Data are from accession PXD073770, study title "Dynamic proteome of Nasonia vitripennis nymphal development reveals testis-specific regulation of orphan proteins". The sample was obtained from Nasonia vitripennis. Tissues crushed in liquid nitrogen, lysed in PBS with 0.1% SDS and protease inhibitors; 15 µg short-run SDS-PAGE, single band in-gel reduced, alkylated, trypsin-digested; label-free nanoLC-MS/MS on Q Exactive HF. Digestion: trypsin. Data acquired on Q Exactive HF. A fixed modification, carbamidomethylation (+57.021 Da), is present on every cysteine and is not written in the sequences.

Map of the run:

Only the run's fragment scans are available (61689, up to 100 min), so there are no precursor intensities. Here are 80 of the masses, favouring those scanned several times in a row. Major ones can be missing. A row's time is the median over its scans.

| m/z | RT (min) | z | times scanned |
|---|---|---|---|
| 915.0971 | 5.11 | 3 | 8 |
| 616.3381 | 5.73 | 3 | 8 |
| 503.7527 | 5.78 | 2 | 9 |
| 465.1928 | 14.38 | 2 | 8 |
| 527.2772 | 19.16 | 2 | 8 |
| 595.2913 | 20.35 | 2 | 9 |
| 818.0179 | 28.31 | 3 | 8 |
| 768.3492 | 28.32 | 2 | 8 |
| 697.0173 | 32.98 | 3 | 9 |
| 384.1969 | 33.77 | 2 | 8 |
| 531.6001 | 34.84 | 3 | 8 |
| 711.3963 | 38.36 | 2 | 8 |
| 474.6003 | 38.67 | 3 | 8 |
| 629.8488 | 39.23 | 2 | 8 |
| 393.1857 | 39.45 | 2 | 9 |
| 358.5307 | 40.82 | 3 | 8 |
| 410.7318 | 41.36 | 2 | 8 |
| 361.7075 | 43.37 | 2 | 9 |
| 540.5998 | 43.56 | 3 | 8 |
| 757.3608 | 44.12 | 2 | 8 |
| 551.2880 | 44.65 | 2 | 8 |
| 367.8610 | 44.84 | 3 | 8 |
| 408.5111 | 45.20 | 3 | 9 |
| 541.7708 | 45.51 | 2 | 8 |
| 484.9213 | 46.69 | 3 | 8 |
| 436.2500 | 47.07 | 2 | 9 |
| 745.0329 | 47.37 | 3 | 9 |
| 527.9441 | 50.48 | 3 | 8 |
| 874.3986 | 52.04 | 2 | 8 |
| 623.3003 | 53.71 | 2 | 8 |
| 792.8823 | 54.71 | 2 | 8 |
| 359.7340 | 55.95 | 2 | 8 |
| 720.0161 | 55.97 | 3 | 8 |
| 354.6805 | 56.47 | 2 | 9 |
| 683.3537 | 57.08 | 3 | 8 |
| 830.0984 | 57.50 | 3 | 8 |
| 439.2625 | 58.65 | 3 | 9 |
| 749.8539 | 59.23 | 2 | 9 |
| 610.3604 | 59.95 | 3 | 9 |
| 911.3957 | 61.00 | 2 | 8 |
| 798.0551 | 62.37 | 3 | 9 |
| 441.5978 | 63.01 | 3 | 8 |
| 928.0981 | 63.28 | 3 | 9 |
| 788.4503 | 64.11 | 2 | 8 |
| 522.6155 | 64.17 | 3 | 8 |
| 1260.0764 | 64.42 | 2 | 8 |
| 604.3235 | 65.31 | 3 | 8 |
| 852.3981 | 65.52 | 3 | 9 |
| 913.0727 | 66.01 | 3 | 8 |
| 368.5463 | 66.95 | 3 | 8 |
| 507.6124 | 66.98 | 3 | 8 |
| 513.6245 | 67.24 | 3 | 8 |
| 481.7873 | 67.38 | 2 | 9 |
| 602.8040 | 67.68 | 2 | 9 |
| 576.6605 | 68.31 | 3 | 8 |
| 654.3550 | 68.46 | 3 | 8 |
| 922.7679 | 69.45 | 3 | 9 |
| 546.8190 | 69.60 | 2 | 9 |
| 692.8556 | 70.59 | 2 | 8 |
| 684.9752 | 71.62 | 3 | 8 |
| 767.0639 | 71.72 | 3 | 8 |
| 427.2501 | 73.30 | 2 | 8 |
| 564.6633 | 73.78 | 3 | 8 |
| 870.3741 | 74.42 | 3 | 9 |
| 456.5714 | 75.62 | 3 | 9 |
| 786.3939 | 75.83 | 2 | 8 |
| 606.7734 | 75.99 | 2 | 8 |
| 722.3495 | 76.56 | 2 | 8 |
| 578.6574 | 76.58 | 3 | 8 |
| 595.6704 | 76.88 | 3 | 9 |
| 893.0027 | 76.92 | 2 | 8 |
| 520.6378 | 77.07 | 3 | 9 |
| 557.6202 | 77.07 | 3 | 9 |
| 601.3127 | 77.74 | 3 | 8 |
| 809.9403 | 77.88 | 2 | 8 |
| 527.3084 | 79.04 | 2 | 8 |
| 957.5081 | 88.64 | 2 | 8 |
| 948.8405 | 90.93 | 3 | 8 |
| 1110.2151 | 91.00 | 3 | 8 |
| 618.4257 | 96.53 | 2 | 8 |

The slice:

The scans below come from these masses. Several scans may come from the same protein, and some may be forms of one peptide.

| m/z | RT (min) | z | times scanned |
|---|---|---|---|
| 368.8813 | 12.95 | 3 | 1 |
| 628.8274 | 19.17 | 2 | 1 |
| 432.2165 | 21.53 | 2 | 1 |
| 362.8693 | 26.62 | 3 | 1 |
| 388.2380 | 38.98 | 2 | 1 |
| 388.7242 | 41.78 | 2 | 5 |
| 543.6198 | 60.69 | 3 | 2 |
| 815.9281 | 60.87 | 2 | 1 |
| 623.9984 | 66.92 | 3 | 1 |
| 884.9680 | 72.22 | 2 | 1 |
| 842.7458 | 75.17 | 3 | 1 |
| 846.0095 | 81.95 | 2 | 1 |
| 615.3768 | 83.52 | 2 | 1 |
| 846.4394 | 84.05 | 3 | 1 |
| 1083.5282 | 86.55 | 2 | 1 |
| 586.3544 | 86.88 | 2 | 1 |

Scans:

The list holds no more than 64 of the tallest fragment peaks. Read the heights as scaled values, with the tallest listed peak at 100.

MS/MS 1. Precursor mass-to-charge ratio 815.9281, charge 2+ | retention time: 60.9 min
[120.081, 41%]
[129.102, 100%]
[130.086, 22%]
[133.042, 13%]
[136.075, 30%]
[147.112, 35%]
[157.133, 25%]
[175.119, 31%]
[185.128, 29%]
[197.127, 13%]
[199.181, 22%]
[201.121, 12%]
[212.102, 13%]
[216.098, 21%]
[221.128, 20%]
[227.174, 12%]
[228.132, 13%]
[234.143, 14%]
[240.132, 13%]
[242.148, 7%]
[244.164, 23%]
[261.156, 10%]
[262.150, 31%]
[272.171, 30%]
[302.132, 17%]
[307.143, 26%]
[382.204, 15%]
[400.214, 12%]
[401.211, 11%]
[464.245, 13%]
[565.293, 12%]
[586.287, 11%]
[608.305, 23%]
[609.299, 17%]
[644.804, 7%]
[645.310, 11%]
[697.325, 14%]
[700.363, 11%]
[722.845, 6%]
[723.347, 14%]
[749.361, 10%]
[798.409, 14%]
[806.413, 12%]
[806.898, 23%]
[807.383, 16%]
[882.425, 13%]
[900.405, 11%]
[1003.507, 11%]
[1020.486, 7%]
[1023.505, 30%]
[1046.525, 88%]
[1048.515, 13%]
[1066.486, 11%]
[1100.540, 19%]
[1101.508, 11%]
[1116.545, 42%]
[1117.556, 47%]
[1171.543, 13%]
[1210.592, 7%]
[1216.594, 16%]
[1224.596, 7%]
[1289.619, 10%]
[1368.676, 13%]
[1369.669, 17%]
Peptide: ALTNLPHTDFVLCK with an M+2 precursor
Reliability: 0.75
Close rivals: none of these 0.25
From: Eukaryotic translation initiation factor 3 subunit K (100117980, A0A7M7G7D7), if the peptide is right
Marked peaks:
y(1)	147.112
y(2)	307.143
y(7)	882.425
y(9)	1116.545
b(2)	185.128
b(4)	400.214
y(1)-H2O	129.102
y(1)-NH3	130.086
b(4)-H2O	382.204
a(2)	157.133
prec-NH3²⁺	806.413
internal-PHTDFV	697.325
Imm-F	120.081
Imm-C(cam)	133.042
y(9) 13C	1117.556

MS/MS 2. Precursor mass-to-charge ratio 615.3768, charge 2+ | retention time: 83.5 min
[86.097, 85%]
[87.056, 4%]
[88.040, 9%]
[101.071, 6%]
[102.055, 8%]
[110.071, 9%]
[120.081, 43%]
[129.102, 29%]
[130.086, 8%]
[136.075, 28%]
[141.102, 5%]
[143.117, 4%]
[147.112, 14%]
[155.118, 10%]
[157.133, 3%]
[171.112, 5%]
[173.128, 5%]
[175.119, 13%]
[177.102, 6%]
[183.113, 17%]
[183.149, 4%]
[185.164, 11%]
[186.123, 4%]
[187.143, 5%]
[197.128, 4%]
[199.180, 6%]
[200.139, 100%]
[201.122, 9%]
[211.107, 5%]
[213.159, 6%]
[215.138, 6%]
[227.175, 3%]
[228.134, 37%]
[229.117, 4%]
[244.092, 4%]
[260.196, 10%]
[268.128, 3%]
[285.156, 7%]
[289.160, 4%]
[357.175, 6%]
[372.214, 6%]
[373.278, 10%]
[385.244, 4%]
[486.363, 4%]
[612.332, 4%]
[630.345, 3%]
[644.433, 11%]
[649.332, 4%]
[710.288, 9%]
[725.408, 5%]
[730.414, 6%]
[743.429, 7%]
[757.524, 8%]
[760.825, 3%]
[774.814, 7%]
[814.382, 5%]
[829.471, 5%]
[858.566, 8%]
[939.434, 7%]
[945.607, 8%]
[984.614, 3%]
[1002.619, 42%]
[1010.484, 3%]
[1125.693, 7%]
Peptide: NLGSTLSALLLK
Reliability: 0.99
Close rivals: n/a
From: Uncharacterized protein (A0A7M7GG89)
Marked peaks:
y(1)	147.112
y(2)	260.196
y(3)	373.278
y(4)	486.363
y(6)	644.433
y(7)	757.524
y(8)	858.566
y(10)	1002.619
b(2)	228.134
b(3)	285.156
y(1)-H2O	129.102
y(1)-NH3	130.086
y(10)-H2O	984.614
b(2)-NH3	211.107
b(3)-NH3	268.128
a(1)	87.056
a(2)	200.139
internal-LG-CO	143.117
internal-LG	171.112
internal-LS-CO	173.128
internal-LS-H2O	183.113
internal-TL-CO	187.143
internal-TL-H2O	197.128
internal-LL-CO	199.180
internal-LS	201.122
internal-TL	215.138
internal-LL	227.175
internal-LSAL	385.244
Imm-L/I	86.097

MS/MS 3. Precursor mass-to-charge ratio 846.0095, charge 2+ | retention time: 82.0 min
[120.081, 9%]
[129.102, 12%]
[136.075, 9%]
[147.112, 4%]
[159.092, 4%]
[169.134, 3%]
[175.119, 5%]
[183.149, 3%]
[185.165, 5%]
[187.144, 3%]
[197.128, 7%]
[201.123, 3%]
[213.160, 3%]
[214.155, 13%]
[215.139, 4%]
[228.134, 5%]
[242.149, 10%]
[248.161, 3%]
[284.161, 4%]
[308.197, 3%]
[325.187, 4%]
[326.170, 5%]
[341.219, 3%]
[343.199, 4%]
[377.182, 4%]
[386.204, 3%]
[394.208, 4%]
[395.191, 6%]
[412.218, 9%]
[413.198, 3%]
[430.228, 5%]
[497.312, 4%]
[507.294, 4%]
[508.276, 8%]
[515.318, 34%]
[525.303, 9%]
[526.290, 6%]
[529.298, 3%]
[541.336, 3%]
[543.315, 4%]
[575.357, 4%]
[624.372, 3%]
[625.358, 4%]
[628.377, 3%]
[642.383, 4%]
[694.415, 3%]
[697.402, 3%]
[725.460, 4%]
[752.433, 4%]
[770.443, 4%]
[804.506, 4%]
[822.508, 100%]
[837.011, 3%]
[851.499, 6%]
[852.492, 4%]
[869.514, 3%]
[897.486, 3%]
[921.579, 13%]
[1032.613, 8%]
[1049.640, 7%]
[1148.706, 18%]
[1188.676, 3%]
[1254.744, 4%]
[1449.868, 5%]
Peptide: QITSIVQVPPLPGLTK
Reliability: 0.99
Close rivals: n/a
From: CRAL-TRIO domain-containing protein (100122839, A0A7M7G9B5)
Marked peaks:
y(1)	147.112
y(2)	248.161
y(5)	515.318
y(7)	725.460
y(8)	822.508
y(9)	921.579
y(10)	1049.640
y(11)	1148.706
y(14)	1449.868
b(2)	242.149
b(3)	343.199
b(4)	430.228
b(5)	543.315
b(6)	642.383
b(7)	770.443
b(8)	869.514
y(1)-H2O	129.102
y(5)-H2O	497.312
y(8)-H2O	804.506
y(10)-NH3	1032.613
b(3)-H2O	325.187
b(3)-NH3	326.170
b(4)-H2O	412.218
b(4)-NH3	413.198
b(5)-H2O	525.303
b(5)-NH3	526.290
b(6)-H2O	624.372
b(6)-NH3	625.358
b(7)-H2O	752.433
b(8)-H2O	851.499
b(8)-NH3	852.492
a(2)	214.155
prec-H2O²⁺	837.011
internal-VP-CO	169.134
internal-IV-CO	185.165
internal-IT-CO	187.144
internal-VP	197.128
internal-SI	201.123
internal-IV	213.160
internal-IT	215.139
internal-VQ	228.134
internal-PPL	308.197
internal-IVQ	341.219
internal-PPLPGL	575.357

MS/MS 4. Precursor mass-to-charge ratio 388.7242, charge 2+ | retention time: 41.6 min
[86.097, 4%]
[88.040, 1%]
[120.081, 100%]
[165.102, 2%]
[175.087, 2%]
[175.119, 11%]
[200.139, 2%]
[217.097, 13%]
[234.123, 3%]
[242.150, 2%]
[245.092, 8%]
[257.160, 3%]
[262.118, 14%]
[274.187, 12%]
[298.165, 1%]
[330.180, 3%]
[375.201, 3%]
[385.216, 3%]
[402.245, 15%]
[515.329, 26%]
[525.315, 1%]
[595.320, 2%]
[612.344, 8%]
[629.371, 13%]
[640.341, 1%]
Peptide: unknown

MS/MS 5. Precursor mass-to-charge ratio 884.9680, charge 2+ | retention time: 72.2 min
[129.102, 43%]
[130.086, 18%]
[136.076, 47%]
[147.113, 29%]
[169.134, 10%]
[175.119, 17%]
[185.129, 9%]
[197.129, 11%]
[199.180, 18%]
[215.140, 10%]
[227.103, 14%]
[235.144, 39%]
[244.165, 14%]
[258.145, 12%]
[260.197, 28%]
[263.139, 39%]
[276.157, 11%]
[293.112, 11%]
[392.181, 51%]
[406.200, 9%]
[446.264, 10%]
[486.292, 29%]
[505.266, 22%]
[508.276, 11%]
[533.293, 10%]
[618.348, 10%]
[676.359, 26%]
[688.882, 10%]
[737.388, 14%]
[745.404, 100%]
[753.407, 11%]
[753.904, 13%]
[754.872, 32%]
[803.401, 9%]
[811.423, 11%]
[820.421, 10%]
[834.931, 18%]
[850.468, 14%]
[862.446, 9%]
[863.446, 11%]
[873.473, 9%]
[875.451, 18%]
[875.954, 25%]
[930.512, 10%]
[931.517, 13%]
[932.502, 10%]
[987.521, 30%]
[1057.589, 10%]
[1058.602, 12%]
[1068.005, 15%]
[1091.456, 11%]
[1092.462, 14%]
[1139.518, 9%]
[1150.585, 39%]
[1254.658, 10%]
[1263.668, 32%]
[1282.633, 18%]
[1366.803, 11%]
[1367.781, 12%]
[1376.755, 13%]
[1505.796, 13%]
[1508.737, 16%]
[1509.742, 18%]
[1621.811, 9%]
Peptide: no reliable match

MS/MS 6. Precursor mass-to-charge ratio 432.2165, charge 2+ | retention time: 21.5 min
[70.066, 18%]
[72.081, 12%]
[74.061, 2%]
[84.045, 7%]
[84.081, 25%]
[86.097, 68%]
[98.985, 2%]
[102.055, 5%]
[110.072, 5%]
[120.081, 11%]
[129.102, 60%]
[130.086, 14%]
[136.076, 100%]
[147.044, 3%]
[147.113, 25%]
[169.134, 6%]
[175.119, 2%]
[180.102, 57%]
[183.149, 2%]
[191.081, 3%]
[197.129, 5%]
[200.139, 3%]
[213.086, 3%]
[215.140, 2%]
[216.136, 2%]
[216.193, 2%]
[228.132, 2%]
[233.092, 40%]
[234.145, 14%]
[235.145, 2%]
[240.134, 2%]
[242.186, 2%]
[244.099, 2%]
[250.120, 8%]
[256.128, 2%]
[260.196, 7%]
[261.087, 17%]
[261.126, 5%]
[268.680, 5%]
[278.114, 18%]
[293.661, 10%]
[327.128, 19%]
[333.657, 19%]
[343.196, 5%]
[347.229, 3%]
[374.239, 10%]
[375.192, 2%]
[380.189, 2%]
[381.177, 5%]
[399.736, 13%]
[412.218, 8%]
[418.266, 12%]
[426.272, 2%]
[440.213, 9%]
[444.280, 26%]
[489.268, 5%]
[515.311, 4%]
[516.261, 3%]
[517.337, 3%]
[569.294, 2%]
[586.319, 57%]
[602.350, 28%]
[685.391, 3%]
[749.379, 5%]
Peptide: YNPDNLK
Reliability: 0.99
Close rivals: n/a
From: Eukaryotic translation initiation factor 3 subunit K (100117980, A0A7M7G7D7)
Marked peaks:
y(1)	147.113
y(2)	260.196
y(3)	374.239
y(4)	489.268
y(5)	586.319
y(5)²⁺	293.661
b(2)	278.114
y(1)-H2O	129.102
y(1)-NH3	130.086
y(2)-H2O	242.186
y(5)-NH3	569.294
b(2)-NH3	261.087
a(2)	250.120
internal-NL-CO	200.139
internal-PD	213.086
internal-NL	228.132
internal-NPD	327.128
internal-PDNL	440.213
Imm-P	70.066
Imm-K-NH3	84.081
Imm-L/I	86.097
Imm-Y	136.076

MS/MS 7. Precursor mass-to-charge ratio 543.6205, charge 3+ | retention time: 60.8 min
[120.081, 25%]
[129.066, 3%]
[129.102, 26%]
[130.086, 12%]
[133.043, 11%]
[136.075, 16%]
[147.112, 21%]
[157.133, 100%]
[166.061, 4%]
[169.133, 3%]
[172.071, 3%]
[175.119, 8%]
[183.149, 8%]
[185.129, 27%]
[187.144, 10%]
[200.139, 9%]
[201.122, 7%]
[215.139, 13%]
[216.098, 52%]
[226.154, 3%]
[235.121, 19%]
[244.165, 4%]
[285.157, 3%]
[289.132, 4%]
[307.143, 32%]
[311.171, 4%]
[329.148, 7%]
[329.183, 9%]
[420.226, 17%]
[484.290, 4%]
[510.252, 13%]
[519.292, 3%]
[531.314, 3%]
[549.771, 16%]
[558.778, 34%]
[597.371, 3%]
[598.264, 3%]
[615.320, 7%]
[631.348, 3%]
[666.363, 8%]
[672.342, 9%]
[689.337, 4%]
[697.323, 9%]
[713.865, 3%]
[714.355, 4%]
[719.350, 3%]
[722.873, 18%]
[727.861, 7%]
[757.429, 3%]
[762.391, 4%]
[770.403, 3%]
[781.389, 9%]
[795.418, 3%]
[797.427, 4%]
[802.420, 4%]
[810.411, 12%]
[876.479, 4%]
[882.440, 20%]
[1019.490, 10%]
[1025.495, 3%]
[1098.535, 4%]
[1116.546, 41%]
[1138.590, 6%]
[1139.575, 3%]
Peptide: ALTNLPHTDFVLCK
Reliability: 0.99
Close rivals: n/a
From: Eukaryotic translation initiation factor 3 subunit K (100117980, A0A7M7G7D7)
Marked peaks:
y(1)	147.112
y(2)	307.143
y(3)	420.226
y(4)	519.292
y(5)	666.363
y(6)	781.389
y(7)	882.440
y(8)	1019.490
y(8)²⁺	510.252
y(9)	1116.546
y(9)²⁺	558.778
y(10)²⁺	615.320
y(11)²⁺	672.342
y(12)²⁺	722.873
b(2)	185.129
y(1)-H2O	129.102
y(1)-NH3	130.086
y(2)-H2O	289.132
y(9)-H2O	1098.535
y(9)-H2O²⁺	549.771
y(12)-H2O²⁺	713.865
y(12)-NH3²⁺	714.355
y(13)-H2O²⁺	770.403
a(2)	157.133
internal-LT-CO	187.144
internal-LT	215.139
internal-TN	216.098
internal-PH	235.121
internal-LTN-H2O	311.171
internal-LTN	329.183
internal-PHTDF	598.264
Imm-F	120.081
Imm-C(cam)	133.043

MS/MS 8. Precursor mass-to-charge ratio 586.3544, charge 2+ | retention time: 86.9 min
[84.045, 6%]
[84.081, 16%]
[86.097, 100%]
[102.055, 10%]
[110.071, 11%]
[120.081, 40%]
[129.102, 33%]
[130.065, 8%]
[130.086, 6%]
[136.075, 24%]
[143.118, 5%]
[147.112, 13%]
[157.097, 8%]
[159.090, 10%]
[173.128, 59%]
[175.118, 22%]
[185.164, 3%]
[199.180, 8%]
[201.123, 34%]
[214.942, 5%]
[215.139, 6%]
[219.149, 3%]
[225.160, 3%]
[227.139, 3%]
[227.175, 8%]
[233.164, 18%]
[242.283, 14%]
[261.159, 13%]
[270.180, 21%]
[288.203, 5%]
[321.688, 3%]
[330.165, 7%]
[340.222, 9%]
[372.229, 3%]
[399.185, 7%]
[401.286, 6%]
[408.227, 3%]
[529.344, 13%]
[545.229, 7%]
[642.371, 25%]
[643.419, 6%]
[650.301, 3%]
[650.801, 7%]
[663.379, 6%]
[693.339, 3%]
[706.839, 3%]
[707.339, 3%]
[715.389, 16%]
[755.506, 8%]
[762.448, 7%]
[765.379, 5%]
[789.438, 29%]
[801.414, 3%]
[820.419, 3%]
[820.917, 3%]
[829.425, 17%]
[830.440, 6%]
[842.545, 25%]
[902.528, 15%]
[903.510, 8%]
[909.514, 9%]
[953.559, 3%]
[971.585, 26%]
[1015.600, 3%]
Peptide: SLESILQLLR
Reliability: 0.99
Close rivals: n/a
From: Uncharacterized protein (A0A7M7GG89)
Marked peaks:
y(1)	175.118
y(2)	288.203
y(3)	401.286
y(4)	529.344
y(6)	755.506
y(7)	842.545
y(8)	971.585
b(2)	201.123
b(3)	330.165
b(4)-H2O	399.185
a(2)	173.128
Imm-E-H2O	84.045
Imm-L/I	86.097
Imm-E	102.055

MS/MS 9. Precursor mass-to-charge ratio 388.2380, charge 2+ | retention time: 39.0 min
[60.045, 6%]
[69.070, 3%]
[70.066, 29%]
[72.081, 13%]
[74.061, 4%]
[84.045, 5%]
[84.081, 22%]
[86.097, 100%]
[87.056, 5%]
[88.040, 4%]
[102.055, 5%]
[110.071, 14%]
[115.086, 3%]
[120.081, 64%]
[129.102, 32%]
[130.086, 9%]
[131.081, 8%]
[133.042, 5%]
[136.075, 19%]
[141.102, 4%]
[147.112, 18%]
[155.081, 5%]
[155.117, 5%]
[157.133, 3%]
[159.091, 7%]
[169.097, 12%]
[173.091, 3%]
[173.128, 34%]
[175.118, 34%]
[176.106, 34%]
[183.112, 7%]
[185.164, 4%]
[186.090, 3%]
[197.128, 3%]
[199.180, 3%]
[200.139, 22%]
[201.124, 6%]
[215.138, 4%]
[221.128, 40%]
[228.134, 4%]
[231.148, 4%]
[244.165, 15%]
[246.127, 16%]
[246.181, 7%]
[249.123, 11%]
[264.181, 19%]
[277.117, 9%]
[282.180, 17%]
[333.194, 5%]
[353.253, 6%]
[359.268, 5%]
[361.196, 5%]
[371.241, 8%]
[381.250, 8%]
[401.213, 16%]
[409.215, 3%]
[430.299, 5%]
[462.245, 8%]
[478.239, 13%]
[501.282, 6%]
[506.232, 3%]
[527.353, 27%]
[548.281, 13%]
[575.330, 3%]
Peptide: FTPALVK
Reliability: 0.98
Close rivals: n/a
From: CRAL-TRIO domain-containing protein (100122839, A0A7M7G9B5)
Marked peaks:
y(1)	147.112
y(2)	246.181
y(3)	359.268
y(4)	430.299
y(5)	527.353
y(5)²⁺	264.181
b(2)	249.123
y(1)-H2O	129.102
y(1)-NH3	130.086
a(2)	221.128
internal-PA-CO	141.102
internal-PA	169.097
internal-PAL	282.180
internal-PALV	381.250
Imm-P	70.066
Imm-V	72.081
Imm-T	74.061
Imm-K-NH3	84.081
Imm-L/I	86.097
Imm-F	120.081

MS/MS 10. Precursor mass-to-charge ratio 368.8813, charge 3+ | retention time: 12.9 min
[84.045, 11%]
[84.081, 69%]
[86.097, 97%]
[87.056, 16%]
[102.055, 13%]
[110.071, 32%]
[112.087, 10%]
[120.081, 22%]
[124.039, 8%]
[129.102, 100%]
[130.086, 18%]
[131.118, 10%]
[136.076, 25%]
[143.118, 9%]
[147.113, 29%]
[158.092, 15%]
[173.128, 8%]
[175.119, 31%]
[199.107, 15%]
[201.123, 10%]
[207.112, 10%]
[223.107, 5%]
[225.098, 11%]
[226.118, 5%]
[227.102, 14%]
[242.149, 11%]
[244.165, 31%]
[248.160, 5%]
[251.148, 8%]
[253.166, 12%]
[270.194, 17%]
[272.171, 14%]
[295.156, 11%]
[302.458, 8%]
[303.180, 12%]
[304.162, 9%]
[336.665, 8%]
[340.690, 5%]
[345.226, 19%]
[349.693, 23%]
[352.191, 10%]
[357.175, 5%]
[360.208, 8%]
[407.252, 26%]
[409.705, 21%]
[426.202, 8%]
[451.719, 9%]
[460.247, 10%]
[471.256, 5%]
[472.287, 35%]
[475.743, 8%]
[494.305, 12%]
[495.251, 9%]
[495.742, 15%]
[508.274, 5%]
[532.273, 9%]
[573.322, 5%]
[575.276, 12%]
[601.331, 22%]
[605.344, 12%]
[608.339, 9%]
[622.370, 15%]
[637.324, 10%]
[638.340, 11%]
Peptide: LRHPETVPR
Reliability: 0.99
Close rivals: n/a
From: MYND-type domain-containing protein (A0A7M7Q7P6)
Marked peaks:
y(1)	175.119
y(2)	272.171
y(4)	472.287
y(5)	601.331
y(6)²⁺	349.693
b(2)	270.194
b(3)	407.252
y(1)-NH3	158.092
y(6)-H2O²⁺	340.690
y(7)-NH3²⁺	409.705
b(2)-NH3	253.166
Imm-E-H2O	84.045
Imm-L/I	86.097
Imm-E	102.055
Imm-H	110.071
Imm-R-NH3	112.087

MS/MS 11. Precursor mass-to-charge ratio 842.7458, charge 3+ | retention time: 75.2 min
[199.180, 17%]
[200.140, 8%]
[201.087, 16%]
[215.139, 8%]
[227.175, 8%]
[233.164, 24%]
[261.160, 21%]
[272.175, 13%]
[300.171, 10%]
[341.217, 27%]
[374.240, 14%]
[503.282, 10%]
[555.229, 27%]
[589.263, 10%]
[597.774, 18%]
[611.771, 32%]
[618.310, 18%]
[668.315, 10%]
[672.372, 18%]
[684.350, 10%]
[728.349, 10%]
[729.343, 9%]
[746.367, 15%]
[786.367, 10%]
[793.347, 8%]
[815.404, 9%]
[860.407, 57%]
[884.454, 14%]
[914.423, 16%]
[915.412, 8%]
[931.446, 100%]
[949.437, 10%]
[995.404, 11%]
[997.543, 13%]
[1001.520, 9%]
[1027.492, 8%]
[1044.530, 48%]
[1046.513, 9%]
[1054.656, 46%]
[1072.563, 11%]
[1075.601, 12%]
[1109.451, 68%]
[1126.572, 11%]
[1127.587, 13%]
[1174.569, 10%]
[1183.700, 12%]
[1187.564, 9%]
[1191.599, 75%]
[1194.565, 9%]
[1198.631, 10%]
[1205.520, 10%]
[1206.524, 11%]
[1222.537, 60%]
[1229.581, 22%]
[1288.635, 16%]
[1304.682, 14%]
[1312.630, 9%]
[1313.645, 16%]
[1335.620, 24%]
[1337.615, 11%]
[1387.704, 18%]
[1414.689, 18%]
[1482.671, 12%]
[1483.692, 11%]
Peptide: YGWKEESDNIIFIANQDENIK
Reliability: 0.99
Close rivals: n/a
From: Eukaryotic translation initiation factor 3 subunit K (100117980, A0A7M7G7D7)
Marked peaks:
y(3)	374.240
y(4)	503.282
y(5)	618.310
y(6)	746.367
y(7)	860.407
y(8)	931.446
y(9)	1044.530
y(10)	1191.599
y(11)	1304.682
b(6)	793.347
b(8)	995.404
b(9)	1109.451
b(9)²⁺	555.229
b(10)	1222.537
b(10)²⁺	611.771
b(11)	1335.620
b(11)²⁺	668.315
y(6)-H2O	728.349
y(6)-NH3	729.343
y(8)-NH3	914.423
y(10)-NH3	1174.569
y(14)-NH3²⁺	815.404
b(10)-NH3	1205.520
internal-II-CO	199.180
internal-II	227.175
internal-IF-CO	233.164
internal-IF	261.160
internal-NII	341.217
b(10)-NH3 13C	1206.524

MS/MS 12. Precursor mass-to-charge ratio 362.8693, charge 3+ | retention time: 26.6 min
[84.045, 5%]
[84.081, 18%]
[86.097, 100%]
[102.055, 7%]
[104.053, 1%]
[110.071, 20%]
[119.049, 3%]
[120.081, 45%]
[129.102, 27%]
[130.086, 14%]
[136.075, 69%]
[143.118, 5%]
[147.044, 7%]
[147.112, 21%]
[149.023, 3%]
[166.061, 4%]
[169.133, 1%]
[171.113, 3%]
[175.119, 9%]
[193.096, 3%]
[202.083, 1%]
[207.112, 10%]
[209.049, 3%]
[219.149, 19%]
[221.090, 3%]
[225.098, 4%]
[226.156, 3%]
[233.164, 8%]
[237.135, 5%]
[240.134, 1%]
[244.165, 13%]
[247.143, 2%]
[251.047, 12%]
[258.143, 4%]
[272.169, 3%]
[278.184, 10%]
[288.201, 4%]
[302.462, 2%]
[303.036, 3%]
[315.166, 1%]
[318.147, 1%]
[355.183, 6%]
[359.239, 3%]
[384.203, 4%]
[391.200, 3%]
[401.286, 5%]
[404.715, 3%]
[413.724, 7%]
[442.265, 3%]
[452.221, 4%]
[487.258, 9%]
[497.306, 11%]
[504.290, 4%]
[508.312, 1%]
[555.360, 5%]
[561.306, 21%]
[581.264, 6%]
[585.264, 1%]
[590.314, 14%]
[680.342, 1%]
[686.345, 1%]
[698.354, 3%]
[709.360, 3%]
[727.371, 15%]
Peptide: IFVHSNLEK
Reliability: 0.99
Close rivals: n/a
From: CRAL-TRIO domain-containing protein (100122839, A0A7M7G9B5)
Marked peaks:
y(1)	147.112
y(5)	590.314
y(6)	727.371
y(7)²⁺	413.724
y(8)²⁺	487.258
b(6)	698.354
y(1)-H2O	129.102
y(1)-NH3	130.086
y(2)-H2O	258.143
y(6)-H2O	709.360
y(6)-H2O²⁺	355.183
y(7)-H2O²⁺	404.715
a(2)	233.164
internal-SN	202.083
internal-FV-CO	219.149
internal-HS	225.098
internal-VH	237.135
internal-FV	247.143
internal-SNL	315.166
internal-FVH	384.203
internal-HSNL	452.221
Imm-E-H2O	84.045
Imm-K-NH3	84.081
Imm-L/I	86.097
Imm-E	102.055
Imm-H	110.071
Imm-F	120.081

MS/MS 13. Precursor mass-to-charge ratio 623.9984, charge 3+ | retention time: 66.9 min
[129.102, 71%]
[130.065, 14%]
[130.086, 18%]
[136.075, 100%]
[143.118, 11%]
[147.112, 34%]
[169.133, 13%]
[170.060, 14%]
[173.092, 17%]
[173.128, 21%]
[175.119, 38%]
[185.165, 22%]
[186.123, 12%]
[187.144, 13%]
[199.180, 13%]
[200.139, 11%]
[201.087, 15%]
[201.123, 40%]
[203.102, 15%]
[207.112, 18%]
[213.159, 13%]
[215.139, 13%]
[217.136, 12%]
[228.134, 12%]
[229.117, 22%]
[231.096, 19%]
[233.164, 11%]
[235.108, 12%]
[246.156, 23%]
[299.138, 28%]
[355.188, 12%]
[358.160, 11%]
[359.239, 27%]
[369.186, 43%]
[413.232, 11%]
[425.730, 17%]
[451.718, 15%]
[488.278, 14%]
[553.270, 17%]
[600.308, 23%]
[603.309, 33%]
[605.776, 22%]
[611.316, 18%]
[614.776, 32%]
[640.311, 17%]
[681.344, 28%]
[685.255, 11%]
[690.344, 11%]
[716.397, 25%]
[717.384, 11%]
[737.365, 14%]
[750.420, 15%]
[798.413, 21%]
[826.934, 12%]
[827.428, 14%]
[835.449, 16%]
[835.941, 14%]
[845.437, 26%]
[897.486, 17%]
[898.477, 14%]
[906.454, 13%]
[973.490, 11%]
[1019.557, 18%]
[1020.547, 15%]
Peptide: AEQLRAEVQELDELAR
Reliability: 0.90
Close rivals: n/a
From: MYND-type domain-containing protein (A0A7M7Q7P6)
Marked peaks:
y(1)	175.119
y(2)	246.156
y(3)	359.239
y(4)	488.278
y(5)	603.309
y(6)	716.397
y(7)	845.437
y(8)	973.490
y(14)²⁺	835.449
b(2)	201.087
b(7)	798.413
b(8)	897.486
y(7)-H2O	827.428
y(14)-NH3²⁺	826.934
a(2)	173.092
internal-ELD	358.160

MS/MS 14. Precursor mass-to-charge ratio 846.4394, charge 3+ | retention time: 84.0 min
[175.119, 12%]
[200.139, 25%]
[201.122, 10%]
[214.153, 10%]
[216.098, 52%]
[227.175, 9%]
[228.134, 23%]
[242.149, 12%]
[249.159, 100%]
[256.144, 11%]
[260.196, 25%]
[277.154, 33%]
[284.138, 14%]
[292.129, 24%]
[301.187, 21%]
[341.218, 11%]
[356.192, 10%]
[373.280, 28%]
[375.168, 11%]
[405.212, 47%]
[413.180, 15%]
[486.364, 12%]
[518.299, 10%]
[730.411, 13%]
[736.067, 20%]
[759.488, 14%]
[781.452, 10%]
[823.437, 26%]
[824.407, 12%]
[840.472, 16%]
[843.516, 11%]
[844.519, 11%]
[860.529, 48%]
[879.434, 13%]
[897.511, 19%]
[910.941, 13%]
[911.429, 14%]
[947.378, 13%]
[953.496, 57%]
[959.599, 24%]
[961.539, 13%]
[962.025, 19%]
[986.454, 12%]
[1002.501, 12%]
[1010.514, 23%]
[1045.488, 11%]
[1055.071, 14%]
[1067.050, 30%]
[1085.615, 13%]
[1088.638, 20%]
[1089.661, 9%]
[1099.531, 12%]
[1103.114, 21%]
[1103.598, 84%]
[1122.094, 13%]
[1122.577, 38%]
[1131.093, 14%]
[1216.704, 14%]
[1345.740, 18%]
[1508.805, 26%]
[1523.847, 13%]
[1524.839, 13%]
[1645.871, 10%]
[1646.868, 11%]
Peptide: LYQLNPYHYEQEVTCLILLK
Reliability: 0.99
Close rivals: n/a
From: Eukaryotic translation initiation factor 3 subunit K (100117980, A0A7M7G7D7)
Marked peaks:
y(2)	260.196
y(3)	373.280
y(4)	486.364
y(6)	759.488
y(7)	860.529
y(8)	959.599
y(9)	1088.638
y(10)	1216.704
y(11)	1345.740
y(12)	1508.805
y(13)	1645.871
y(13)²⁺	823.437
y(15)²⁺	953.496
y(16)²⁺	1010.514
y(17)²⁺	1067.050
y(18)²⁺	1131.093
b(2)	277.154
b(3)	405.212
b(4)	518.299
y(7)-NH3	843.516
y(18)-H2O²⁺	1122.094
y(18)-NH3²⁺	1122.577
a(2)	249.159
internal-LN-CO	200.139
internal-VT	201.122
internal-QL-CO	214.153
internal-LI	227.175
internal-LN	228.134
internal-QL	242.149
internal-YQ	292.129
internal-QLN	356.192
internal-NPY	375.168
y(7)-NH3 13C	844.519
y(13) 13C	1646.868

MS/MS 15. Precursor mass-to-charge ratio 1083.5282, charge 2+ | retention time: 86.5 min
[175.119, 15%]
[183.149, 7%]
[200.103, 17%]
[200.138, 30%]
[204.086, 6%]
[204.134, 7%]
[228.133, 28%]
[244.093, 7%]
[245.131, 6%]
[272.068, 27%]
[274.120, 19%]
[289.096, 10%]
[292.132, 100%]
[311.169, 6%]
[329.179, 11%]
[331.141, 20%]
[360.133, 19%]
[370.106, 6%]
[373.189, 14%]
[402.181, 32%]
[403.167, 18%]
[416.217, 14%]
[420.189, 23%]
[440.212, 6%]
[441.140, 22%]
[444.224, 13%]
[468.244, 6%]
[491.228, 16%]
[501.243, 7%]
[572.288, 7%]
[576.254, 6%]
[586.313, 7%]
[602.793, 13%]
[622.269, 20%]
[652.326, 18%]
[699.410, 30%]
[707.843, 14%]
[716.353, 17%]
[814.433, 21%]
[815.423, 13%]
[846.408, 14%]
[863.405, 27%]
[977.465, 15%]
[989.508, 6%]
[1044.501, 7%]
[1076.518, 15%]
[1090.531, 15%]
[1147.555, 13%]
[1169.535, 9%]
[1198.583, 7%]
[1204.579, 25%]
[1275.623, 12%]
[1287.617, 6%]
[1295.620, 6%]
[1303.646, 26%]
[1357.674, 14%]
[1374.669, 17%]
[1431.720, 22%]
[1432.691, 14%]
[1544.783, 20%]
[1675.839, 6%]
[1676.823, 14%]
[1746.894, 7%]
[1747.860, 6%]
Peptide: NITEKIDFENVAGLMAQCL
Reliability: 0.99
Close rivals: n/a
From: Eukaryotic translation initiation factor 3 subunit K (100117980, A0A7M7G7D7)
Marked peaks:
y(2)	292.132
y(3)	420.189
y(4)	491.228
y(5)	622.269
y(8)	863.405
y(10)	1076.518
b(2)	228.133
b(3)	329.179
b(5)	586.313
b(6)	699.410
b(7)	814.433
b(9)	1090.531
b(10)	1204.579
b(10)²⁺	602.793
b(11)	1303.646
b(11)²⁺	652.326
b(12)	1374.669
b(13)	1431.720
b(13)²⁺	716.353
b(14)	1544.783
b(15)	1675.839
b(16)	1746.894
y(2)-H2O	274.120
y(3)-H2O	402.181
y(3)-NH3	403.167
y(15)-NH3²⁺	846.408
b(3)-H2O	311.169
b(4)-H2O	440.212
b(12)-NH3	1357.674
b(13)-NH3²⁺	707.843
a(2)	200.138
internal-AQ	200.103
internal-EN	244.093
internal-LM	245.131
internal-QC	289.096
internal-MAQ	331.141
internal-AQC	360.133
internal-AGLM	373.189
internal-LMAQ	444.224

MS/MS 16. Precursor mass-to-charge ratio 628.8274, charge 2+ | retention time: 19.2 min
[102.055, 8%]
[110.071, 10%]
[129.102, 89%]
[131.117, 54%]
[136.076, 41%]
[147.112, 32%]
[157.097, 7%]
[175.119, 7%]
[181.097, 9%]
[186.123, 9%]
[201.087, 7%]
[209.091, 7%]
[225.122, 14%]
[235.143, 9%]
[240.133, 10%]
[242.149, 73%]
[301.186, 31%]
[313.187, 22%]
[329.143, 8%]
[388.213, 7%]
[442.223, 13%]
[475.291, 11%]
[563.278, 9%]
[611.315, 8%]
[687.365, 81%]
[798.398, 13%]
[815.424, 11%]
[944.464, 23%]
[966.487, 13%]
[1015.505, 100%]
Peptide: LQAEQPTTSPGK
Reliability: 0.99
Close rivals: n/a
From: MYND-type domain-containing protein (A0A7M7Q7P6)
Marked peaks:
y(1)	147.112
y(3)	301.186
y(4)	388.213
y(7)	687.365
y(8)	815.424
y(9)	944.464
y(10)	1015.505
b(2)	242.149
b(3)	313.187
b(4)	442.223
y(1)-H2O	129.102
y(2)-H2O	186.123
y(8)-NH3	798.398
y(11)-H2O²⁺	563.278
b(2)-NH3	225.122
internal-AE	201.087
internal-QAE	329.143
Imm-E	102.055

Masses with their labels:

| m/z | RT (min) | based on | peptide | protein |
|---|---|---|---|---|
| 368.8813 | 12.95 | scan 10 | LRHPETVPR | MYND-type domain-containing protein (A0A7M7Q7P6) |
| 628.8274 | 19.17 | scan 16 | LQAEQPTTSPGK | MYND-type domain-containing protein (A0A7M7Q7P6) |
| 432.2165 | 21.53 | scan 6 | YNPDNLK | Eukaryotic translation initiation factor 3 subunit K (A0A7M7G7D7) |
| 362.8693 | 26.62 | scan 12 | IFVHSNLEK | CRAL-TRIO domain-containing protein (A0A7M7G9B5) |
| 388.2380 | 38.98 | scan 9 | FTPALVK | CRAL-TRIO domain-containing protein (A0A7M7G9B5) |
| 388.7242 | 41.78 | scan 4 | no label | - |
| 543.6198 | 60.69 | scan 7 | ALTNLPHTDFVLCK | Eukaryotic translation initiation factor 3 subunit K (A0A7M7G7D7) |
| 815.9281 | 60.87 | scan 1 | ALTNLPHTDFVLCK with an M+2 precursor (uncertain) | Eukaryotic translation initiation factor 3 subunit K (A0A7M7G7D7), if the peptide is right |
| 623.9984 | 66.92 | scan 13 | AEQLRAEVQELDELAR | MYND-type domain-containing protein (A0A7M7Q7P6) |
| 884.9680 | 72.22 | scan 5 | no label | - |
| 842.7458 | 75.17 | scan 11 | YGWKEESDNIIFIANQDENIK | Eukaryotic translation initiation factor 3 subunit K (A0A7M7G7D7) |
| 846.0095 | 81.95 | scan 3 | QITSIVQVPPLPGLTK | CRAL-TRIO domain-containing protein (A0A7M7G9B5) |
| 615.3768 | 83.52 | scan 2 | NLGSTLSALLLK | Uncharacterized protein (A0A7M7GG89) |
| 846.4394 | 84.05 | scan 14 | LYQLNPYHYEQEVTCLILLK | Eukaryotic translation initiation factor 3 subunit K (A0A7M7G7D7) |
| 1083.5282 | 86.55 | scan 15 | NITEKIDFENVAGLMAQCL | Eukaryotic translation initiation factor 3 subunit K (A0A7M7G7D7) |
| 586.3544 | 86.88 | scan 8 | SLESILQLLR | Uncharacterized protein (A0A7M7GG89) |

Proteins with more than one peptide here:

- Scans 2 and 8: 2 peptides of Uncharacterized protein (A0A7M7GG89). These scans cover residues 11-20 and 268-279 of its 1113 residues.
- Scans 3, 9 and 12: 3 peptides of CRAL-TRIO domain-containing protein (100122839, A0A7M7G9B5). These scans cover residues 95-110, 172-178 and 223-231 of its 306 residues.
- Scans 6, 7, 11, 14 and 15: 5 peptides of Eukaryotic translation initiation factor 3 subunit K (100117980, A0A7M7G7D7). These scans cover residues 19-25, 51-84, 178-198 and 201-219 of its 219 residues. Scan 1 may belong here too.
- Scans 10, 13 and 16: 3 peptides of MYND-type domain-containing protein (A0A7M7Q7P6). These scans cover residues 470-481, 563-578 and 724-732 of its 999 residues.